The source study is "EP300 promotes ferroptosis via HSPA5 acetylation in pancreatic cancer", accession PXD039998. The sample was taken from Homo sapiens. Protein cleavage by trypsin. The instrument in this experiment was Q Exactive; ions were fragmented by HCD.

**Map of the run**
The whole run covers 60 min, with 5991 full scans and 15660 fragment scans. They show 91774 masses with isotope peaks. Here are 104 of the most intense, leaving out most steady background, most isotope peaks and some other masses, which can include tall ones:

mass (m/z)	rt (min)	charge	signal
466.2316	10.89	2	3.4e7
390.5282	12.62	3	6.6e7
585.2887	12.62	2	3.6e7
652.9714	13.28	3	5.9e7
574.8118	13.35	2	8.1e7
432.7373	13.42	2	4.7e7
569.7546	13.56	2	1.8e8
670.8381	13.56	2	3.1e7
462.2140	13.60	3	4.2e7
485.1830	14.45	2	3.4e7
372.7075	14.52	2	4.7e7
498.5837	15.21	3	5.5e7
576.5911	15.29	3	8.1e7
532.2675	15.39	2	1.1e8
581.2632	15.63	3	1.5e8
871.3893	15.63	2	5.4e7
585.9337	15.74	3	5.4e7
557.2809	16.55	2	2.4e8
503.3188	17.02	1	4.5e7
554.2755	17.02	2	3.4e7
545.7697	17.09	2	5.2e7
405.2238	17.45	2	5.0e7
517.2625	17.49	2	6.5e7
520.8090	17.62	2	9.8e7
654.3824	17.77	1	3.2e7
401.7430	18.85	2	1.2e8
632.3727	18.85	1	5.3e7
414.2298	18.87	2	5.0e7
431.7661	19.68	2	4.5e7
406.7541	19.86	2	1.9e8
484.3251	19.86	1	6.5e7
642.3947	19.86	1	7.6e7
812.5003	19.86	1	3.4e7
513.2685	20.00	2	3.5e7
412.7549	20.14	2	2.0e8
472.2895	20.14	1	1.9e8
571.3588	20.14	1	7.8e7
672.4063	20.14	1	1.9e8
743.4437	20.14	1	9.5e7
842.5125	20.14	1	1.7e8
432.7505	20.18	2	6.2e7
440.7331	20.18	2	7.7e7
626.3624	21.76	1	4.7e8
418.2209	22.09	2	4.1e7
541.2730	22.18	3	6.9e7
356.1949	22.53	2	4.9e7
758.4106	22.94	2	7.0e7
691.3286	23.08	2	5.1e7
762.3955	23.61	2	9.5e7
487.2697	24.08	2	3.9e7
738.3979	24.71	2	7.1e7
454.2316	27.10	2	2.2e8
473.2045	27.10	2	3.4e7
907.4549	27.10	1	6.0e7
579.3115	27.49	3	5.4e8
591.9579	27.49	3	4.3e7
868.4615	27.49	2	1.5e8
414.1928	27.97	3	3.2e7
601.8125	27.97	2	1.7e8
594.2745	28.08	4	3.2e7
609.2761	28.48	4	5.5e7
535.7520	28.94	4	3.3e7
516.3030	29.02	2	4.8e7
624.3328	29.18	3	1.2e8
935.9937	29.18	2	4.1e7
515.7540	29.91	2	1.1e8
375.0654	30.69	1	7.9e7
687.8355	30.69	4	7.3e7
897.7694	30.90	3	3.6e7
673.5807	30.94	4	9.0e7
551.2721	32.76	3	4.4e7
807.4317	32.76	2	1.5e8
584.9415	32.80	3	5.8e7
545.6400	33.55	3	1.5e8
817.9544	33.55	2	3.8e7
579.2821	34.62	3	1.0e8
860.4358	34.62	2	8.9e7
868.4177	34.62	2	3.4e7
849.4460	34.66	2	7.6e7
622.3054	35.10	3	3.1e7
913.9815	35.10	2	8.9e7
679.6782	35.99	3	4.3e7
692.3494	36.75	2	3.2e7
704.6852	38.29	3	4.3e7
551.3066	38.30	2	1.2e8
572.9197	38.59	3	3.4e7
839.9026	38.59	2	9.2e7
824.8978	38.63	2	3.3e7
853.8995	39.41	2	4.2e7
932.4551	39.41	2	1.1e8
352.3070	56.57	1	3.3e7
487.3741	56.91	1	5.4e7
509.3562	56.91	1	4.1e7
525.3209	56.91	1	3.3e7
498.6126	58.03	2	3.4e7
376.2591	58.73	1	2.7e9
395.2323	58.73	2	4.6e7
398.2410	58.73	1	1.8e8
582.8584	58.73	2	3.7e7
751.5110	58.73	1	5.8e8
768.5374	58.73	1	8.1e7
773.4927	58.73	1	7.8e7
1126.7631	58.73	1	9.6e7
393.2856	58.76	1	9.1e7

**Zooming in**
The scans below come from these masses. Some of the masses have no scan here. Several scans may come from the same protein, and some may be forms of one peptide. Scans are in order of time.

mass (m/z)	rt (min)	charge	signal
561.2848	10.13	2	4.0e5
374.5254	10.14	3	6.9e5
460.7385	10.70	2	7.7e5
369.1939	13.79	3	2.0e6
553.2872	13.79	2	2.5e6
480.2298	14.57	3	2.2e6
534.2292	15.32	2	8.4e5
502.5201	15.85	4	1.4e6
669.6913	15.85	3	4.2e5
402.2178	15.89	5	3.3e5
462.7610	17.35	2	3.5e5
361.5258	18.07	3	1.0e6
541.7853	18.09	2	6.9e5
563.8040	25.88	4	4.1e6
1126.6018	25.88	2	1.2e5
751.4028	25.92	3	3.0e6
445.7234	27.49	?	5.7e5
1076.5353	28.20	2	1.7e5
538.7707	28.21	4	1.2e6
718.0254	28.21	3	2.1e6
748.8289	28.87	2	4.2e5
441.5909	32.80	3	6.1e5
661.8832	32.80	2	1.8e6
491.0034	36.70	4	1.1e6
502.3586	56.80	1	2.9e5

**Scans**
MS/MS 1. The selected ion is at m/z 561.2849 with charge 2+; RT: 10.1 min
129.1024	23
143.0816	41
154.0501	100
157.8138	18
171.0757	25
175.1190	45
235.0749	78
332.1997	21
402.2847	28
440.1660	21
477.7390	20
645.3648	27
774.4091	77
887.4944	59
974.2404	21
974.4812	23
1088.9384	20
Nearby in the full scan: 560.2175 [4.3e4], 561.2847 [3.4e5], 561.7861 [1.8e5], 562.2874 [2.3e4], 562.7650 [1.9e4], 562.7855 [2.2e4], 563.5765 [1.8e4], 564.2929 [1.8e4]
Fragment matches: 175.12 (y1+), 402.28 (y3+), 645.36 (y5+), 774.41 (y6+), 887.49 (y7+), 235.07 (b2+), 171.08 (b2-CH4SO+)
Shortlist:
1. SM[+15.9949]IEQDVKR, probability 0.99
Source protein: TBC1 domain family member 5 (TBC1D5, Q92609)

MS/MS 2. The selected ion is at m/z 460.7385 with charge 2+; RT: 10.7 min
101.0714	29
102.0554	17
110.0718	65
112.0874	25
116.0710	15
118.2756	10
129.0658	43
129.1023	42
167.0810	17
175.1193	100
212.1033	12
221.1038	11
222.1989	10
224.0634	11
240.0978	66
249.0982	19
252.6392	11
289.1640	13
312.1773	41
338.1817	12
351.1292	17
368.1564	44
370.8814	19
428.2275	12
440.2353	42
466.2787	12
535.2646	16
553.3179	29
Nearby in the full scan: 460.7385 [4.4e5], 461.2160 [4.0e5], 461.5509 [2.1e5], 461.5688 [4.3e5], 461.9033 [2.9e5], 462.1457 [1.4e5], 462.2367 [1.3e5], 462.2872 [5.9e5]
Fragment matches: 175.12 (y1+), 312.18 (y2+), 440.24 (y3+), 553.32 (y4+), 240.10 (b2+), 368.16 (b3+), 351.13 (b3-NH3+), 212.10 (a2+), 101.07 (imm. Q), 110.07 (imm. H), 112.09 (imm. R-NH3)
Shortlist:
1. [-17.0265]-QQQLQHR, probability 0.50
2. [-17.0265]-QQQIQHR, probability 0.50
Mass alone cannot separate the I and L versions.
Source protein: Histone acetyltransferase p300 (EP300, Q09472) (or a close relative)

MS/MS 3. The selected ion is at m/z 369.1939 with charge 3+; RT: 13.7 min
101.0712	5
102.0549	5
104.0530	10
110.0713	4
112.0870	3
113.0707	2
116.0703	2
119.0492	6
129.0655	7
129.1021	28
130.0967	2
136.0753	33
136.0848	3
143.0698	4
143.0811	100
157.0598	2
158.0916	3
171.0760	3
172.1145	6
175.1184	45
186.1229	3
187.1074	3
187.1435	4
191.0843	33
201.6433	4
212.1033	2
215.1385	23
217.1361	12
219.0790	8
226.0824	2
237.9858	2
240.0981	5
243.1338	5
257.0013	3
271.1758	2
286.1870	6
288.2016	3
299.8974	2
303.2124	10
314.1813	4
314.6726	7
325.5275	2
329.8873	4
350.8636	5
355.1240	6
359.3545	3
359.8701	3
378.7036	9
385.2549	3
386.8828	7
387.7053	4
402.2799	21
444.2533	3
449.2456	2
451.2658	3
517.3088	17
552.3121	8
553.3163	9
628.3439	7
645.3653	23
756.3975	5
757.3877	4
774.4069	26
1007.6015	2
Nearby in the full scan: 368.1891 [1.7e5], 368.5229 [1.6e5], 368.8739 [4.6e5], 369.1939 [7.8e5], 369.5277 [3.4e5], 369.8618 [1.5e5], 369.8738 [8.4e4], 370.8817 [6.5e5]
Against scan 1, the neutral mass is about 16.00 Da lighter. The peaks in common include scan 1's y1+, y3+, y5+ and y6+. Moved by the same mass: that scan's b2+ to 219.08.
Fragment matches: 175.12 (y1+), 303.21 (y2+), 402.28 (y3+), 201.64 (y3++), 517.31 (y4+), 645.37 (y5+), 774.41 (y6+), 387.71 (y6++), 444.25 (y7++), 219.08 (b2+), 158.09 (y1-NH3+), 286.19 (y2-NH3+), 385.25 (y3-NH3+), 628.34 (y5-NH3+), 314.18 (y5-H2O++), 314.67 (y5-NH3++), 756.40 (y6-H2O+), 757.39 (y6-NH3+), 378.70 (y6-H2O++), 191.08 (a2+), 215.14 (int. IE-CO), 243.13 (int. IE), 101.07 (imm. Q), 102.05 (imm. E), 104.05 (imm. M), 112.09 (imm. R-NH3)
Shortlist:
1. SMIEQDVKR, probability 0.99
Source protein: TBC1 domain family member 5 (TBC1D5, Q92609)

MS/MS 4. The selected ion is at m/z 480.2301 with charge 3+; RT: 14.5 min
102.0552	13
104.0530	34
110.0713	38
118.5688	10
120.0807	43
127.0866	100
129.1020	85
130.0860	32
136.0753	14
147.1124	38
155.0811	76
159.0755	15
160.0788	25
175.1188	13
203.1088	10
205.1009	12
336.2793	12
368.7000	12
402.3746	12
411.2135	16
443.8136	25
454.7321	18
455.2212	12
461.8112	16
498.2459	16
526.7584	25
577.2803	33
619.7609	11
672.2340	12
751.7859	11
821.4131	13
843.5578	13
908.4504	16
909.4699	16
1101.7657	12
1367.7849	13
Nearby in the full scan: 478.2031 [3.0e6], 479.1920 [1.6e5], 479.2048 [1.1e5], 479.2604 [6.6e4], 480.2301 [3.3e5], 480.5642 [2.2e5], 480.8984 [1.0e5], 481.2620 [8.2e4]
Fragment matches: 147.11 (y1+), 821.41 (y8+), 411.21 (y8++), 908.45 (y9+), 454.73 (y9++), 498.25 (y10++), 526.76 (y11++), 577.28 (y12++), 155.08 (b2+), 129.10 (y1-H2O+), 130.09 (y1-NH3+), 127.09 (a2+), 159.08 (int. TG), 104.05 (imm. M), 120.08 (imm. F)
Shortlist:
1. GPMTGSSGGDR[+28.0313]GGFK, probability 0.80
2. other, probability 0.20
Source protein: TATA-binding protein-associated factor 2N (TAF15, Q92804), if the peptide is right

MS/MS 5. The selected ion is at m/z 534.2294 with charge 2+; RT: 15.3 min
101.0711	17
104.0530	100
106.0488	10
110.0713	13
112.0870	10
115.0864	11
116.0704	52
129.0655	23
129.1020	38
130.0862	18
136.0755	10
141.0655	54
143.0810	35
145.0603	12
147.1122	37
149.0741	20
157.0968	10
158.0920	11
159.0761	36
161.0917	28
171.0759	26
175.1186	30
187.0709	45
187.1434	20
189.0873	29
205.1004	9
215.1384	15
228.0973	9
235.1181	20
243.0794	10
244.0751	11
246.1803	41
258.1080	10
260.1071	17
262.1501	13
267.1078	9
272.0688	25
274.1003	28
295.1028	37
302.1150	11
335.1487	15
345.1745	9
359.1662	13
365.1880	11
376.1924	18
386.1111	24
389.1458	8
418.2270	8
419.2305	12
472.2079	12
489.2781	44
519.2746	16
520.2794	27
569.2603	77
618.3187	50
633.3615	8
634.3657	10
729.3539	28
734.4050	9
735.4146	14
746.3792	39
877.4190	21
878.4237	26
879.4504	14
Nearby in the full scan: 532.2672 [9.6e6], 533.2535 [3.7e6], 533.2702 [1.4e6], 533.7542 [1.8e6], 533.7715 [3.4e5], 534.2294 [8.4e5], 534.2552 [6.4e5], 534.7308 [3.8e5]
Fragment matches: 175.12 (y1+), 335.15 (y2+), 472.21 (y3+), 569.26 (y4+), 272.07 (b2+), 386.11 (b3+), 158.09 (y1-NH3+), 244.08 (a2+), 101.07 (imm. Q), 110.07 (imm. H), 112.09 (imm. R-NH3)
Shortlist:
1. [-17.0265]-QC[+57.0215]NLPHC[+57.0215]R, probability 0.90
Source protein: Histone acetyltransferase p300 (EP300, Q09472)

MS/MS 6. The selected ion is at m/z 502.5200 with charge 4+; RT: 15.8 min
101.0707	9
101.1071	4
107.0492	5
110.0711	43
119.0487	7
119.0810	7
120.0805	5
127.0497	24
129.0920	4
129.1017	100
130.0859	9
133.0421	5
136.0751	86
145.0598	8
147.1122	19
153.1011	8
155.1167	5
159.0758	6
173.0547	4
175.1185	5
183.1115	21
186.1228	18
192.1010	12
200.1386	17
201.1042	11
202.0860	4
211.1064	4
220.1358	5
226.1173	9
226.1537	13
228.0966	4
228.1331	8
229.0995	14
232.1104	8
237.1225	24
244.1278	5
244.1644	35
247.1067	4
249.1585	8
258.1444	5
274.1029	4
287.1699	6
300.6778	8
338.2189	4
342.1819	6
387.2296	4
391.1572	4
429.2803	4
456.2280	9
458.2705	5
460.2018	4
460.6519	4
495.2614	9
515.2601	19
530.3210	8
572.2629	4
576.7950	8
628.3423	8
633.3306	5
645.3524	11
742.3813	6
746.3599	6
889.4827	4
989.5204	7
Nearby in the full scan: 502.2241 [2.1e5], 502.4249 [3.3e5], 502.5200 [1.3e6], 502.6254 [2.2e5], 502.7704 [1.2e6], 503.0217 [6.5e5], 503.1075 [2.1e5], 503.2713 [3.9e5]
Fragment matches: 147.11 (y1+), 244.16 (y2+), 429.28 (y4+), 530.32 (y5+), 645.35 (y6+), 387.23 (y7++), 989.52 (y9+), 495.26 (y9++), 576.80 (y10++), 633.33 (y11++), 159.08 (b2+), 287.17 (b3+), 515.26 (b5+), 628.34 (b6+), 742.38 (b7+), 129.10 (y1-H2O+), 130.09 (y1-NH3+), 226.15 (y2-H2O+), 274.10 (int. DTG), 342.18 (int. PMI), 456.23 (int. PMIN), 460.20 (int. TDKD), 101.11 (imm. K), 136.08 (imm. Y)
Shortlist:
1. TGKPMINLYTDKDTGKPK, probability 0.99
Source protein: TATA-binding protein-associated factor 2N (TAF15, Q92804)

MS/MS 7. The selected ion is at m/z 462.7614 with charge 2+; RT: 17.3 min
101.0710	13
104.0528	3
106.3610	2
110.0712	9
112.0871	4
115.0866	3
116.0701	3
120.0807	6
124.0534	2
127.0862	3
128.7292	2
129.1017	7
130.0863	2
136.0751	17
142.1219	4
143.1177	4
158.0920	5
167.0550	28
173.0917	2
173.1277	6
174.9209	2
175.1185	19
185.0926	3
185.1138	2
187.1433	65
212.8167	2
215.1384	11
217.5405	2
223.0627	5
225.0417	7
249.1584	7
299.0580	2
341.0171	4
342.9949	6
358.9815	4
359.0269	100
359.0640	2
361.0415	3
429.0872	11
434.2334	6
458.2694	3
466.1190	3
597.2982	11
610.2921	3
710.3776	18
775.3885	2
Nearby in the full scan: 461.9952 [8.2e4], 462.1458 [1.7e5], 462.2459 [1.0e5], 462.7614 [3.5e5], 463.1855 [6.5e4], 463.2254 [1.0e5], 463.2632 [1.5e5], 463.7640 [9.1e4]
Fragment matches: nothing assigned
Shortlist: unknown

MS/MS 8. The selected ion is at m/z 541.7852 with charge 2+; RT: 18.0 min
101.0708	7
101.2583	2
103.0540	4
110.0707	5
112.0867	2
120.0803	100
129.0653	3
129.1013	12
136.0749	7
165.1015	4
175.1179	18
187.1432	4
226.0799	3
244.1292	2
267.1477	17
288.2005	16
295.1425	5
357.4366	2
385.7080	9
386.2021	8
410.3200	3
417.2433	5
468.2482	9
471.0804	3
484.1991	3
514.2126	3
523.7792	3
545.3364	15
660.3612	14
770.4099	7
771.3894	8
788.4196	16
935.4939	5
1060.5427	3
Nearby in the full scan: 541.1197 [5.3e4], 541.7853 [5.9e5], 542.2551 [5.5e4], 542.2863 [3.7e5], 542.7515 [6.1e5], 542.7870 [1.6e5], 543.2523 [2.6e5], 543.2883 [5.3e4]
Fragment matches: 175.12 (y1+), 288.20 (y2+), 417.24 (y3+), 545.34 (y4+), 660.36 (y5+), 788.42 (y6+), 935.49 (y7+), 468.25 (y7++), 295.14 (b2+), 770.41 (y6-H2O+), 771.39 (y6-NH3+), 385.71 (y6-H2O++), 386.20 (y6-NH3++), 267.15 (a2+), 244.13 (int. DK), 101.07 (imm. Q), 112.09 (imm. R-NH3), 120.08 (imm. F)
Shortlist:
1. FFQDKELR, probability 0.99
Source protein: TBC1 domain family member 5 (TBC1D5, Q92609)

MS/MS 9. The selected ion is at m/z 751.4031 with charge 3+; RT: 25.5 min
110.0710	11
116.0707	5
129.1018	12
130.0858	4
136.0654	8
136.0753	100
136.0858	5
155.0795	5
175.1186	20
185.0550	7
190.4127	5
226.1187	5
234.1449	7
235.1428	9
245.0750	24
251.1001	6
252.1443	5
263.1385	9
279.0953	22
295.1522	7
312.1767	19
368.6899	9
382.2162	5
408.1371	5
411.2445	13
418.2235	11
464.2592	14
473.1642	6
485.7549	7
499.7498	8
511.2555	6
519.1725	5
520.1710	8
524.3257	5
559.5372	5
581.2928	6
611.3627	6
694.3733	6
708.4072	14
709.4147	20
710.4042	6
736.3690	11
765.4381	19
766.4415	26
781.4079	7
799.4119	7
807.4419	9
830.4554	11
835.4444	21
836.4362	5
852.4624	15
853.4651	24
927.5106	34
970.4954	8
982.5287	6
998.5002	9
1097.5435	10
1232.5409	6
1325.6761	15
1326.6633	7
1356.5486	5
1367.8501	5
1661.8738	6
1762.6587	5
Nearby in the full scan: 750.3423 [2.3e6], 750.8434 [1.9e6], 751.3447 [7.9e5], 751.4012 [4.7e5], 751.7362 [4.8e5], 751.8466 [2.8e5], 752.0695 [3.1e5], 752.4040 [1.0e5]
Fragment matches: 175.12 (y1+), 312.18 (y2+), 411.24 (y3+), 524.33 (y4+), 710.40 (y5+), 1325.68 (y11+), 830.46 (b7+), 927.51 (b8+), 464.26 (b8++), 736.37 (b13++), 295.15 (y2-NH3+), 110.07 (imm. H)
Shortlist:
1. ALDRFQVPTTEVNAWLVHR, probability 0.90
Source protein: Endoplasmic reticulum membrane sensor NFE2L1 (NFE2L1, Q14494)

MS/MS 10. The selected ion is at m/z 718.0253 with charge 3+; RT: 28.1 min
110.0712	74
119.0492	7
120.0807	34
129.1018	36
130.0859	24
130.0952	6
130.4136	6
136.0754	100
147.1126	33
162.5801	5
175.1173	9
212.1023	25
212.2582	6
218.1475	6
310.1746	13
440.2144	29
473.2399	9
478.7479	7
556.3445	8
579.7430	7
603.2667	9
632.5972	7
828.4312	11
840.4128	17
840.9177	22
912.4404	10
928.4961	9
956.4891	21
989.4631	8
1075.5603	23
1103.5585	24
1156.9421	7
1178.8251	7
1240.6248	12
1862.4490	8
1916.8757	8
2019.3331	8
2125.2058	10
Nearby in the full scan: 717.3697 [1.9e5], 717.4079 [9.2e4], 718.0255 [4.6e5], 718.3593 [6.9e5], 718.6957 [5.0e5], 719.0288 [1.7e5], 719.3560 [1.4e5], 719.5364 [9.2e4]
Fragment matches: 147.11 (y1+), 310.17 (y2+), 473.24 (y3+), 912.44 (y7+), 212.10 (b2+), 828.43 (b7+), 956.49 (b8+), 478.75 (b8++), 1103.56 (b9+), 1240.62 (b10+), 840.41 (b14++), 129.10 (y1-H2O+), 130.09 (y1-NH3+), 928.50 (a8+), 1075.56 (a9+), 440.21 (int. PNLD), 110.07 (imm. H), 120.08 (imm. F), 136.08 (imm. Y), 840.92 (b14++ 13C)
Shortlist:
1. NPRPVTYQFHPNLDYYK, probability 0.99
Source protein: TBC1 domain family member 5 (TBC1D5, Q92609)

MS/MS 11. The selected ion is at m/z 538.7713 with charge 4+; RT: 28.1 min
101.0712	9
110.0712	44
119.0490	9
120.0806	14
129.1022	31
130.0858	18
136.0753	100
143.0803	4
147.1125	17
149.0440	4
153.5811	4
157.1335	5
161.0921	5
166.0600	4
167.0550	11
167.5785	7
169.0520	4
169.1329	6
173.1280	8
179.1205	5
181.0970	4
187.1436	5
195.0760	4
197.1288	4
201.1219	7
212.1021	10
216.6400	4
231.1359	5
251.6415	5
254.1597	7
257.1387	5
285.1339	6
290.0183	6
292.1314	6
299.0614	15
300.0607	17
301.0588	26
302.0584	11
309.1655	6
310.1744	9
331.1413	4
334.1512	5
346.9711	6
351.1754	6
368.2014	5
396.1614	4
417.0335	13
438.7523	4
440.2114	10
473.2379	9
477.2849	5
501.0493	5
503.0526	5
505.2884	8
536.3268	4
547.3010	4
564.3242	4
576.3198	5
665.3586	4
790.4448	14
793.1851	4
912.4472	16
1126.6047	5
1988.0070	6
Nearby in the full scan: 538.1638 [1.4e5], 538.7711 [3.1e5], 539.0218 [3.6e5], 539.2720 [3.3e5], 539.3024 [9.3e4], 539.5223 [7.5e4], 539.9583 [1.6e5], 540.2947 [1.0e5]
Same neutral mass as scan 10, in a different charge state and at about the same time. Recurring here: scan 10's b2+, y1+, y2+, y3+ and y7+.
Fragment matches: 147.11 (y1+), 310.17 (y2+), 473.24 (y3+), 351.18 (y5++), 912.45 (y7+), 212.10 (b2+), 368.20 (b3+), 564.32 (b5+), 129.10 (y1-H2O+), 130.09 (y1-NH3+), 195.08 (b2-NH3+), 547.30 (b5-NH3+), 536.33 (a5+), 169.13 (int. PV-CO), 173.13 (int. VT-CO), 197.13 (int. PV), 201.12 (int. VT), 254.16 (int. PR), 257.14 (int. FH-CO), 285.13 (int. FH), 440.21 (int. PNLD), 101.07 (imm. Q), 110.07 (imm. H), 120.08 (imm. F), 136.08 (imm. Y)
Shortlist:
1. NPRPVTYQFHPNLDYYK, probability 0.99
Source protein: TBC1 domain family member 5 (TBC1D5, Q92609)

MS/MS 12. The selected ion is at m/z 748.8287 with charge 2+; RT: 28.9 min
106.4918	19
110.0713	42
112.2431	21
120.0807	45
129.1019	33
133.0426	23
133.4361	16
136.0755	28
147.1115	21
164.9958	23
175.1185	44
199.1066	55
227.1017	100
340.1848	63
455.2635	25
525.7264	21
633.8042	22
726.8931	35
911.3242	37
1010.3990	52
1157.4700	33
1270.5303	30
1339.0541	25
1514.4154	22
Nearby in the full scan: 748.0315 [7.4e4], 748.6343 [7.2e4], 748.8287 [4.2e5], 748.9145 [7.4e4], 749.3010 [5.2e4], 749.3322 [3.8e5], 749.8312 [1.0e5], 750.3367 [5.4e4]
Fragment matches: 175.12 (y1+), 911.32 (y7+), 1010.40 (y8+), 1157.47 (y9+), 227.10 (b2+), 340.18 (b3+), 199.11 (a2+), 120.08 (imm. F), 133.04 (imm. C(cam))
Shortlist:
1. PELFVEC[+57.0215]TEC[+57.0215]GR, probability 0.90
Source protein: Histone acetyltransferase p300 (EP300, Q09472)

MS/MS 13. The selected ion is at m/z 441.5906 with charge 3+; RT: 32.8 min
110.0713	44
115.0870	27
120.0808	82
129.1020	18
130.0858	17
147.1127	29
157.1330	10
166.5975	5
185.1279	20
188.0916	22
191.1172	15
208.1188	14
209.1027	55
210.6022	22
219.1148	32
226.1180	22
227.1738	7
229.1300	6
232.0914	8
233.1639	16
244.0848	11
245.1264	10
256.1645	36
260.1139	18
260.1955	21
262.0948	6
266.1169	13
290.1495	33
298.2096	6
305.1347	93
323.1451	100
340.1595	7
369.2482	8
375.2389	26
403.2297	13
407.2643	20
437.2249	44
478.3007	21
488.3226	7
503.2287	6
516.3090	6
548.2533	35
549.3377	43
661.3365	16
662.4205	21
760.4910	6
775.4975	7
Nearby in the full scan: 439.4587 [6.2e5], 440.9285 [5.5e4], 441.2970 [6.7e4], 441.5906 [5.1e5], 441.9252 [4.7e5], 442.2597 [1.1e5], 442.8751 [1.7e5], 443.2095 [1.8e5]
Fragment matches: 147.11 (y1+), 260.20 (y2+), 407.26 (y3+), 478.30 (y4+), 549.34 (y5+), 662.42 (y6+), 775.50 (y7+), 209.10 (b2+), 323.15 (b3+), 210.60 (b4++), 548.25 (b5+), 661.34 (b6+), 129.10 (y1-H2O+), 130.09 (y1-NH3+), 305.13 (b3-H2O+), 266.12 (b5-NH3++), 157.13 (int. LA-CO), 185.13 (int. LA), 226.12 (int. PQ), 227.17 (int. LL), 256.16 (int. LAA), 290.15 (int. AAF), 298.21 (int. LLA), 340.16 (int. NPQ), 369.25 (int. LLAA), 403.23 (int. LAAF), 110.07 (imm. H), 120.08 (imm. F)
Shortlist:
1. HANPQLLAAFIK, probability 0.99
Source protein: Histone acetyltransferase p300 (EP300, Q09472)

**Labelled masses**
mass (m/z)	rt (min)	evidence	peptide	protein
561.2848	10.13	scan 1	SM[+15.9949]IEQDVKR	TBC1D5
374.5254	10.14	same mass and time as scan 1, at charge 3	SM[+15.9949]IEQDVKR	TBC1D5
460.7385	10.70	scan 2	[-17.0265]-QQQLQHR (I or L uncertain)	EP300 (or a close relative)
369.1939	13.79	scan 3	SMIEQDVKR	TBC1D5
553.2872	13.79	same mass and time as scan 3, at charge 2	SMIEQDVKR	TBC1D5
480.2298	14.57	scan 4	GPMTGSSGGDR[+28.0313]GGFK (uncertain)	TAF15, if the peptide is right
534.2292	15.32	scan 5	[-17.0265]-QC[+57.0215]NLPHC[+57.0215]R	EP300
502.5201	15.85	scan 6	TGKPMINLYTDKDTGKPK	TAF15
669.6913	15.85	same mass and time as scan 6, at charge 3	TGKPMINLYTDKDTGKPK	TAF15
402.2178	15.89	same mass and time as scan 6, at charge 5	TGKPMINLYTDKDTGKPK	TAF15
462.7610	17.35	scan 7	unlabelled	-
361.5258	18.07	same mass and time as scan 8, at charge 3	FFQDKELR	TBC1D5
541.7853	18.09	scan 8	FFQDKELR	TBC1D5
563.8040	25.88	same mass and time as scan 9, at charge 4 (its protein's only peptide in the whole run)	ALDRFQVPTTEVNAWLVHR	NFE2L1 (rests on one peptide)
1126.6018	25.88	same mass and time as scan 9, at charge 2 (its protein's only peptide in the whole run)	ALDRFQVPTTEVNAWLVHR	NFE2L1 (rests on one peptide)
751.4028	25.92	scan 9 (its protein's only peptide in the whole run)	ALDRFQVPTTEVNAWLVHR	NFE2L1 (rests on one peptide)
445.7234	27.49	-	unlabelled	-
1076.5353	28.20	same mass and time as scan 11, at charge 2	NPRPVTYQFHPNLDYYK	TBC1D5
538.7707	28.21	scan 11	NPRPVTYQFHPNLDYYK	TBC1D5
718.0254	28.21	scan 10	NPRPVTYQFHPNLDYYK	TBC1D5
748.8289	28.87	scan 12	PELFVEC[+57.0215]TEC[+57.0215]GR	EP300
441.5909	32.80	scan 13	HANPQLLAAFIK	EP300
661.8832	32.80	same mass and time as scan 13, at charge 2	HANPQLLAAFIK	EP300
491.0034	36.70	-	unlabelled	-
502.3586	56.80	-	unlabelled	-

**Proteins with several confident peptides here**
- Scans 1, 3, 8, 10 and 11: 3 peptides of TBC1 domain family member 5 (TBC1D5, Q92609). These scans cover residues 153-169 and 417-433 of its 795 residues.
- Scans 2, 5, 12 and 13: 4 peptides of Histone acetyltransferase p300 (EP300, Q09472). These scans cover residues 363-370, 1241-1252, 1815-1821 and 2075-2086 of its 2414 residues. 1 of the peptides could also come from a close relative.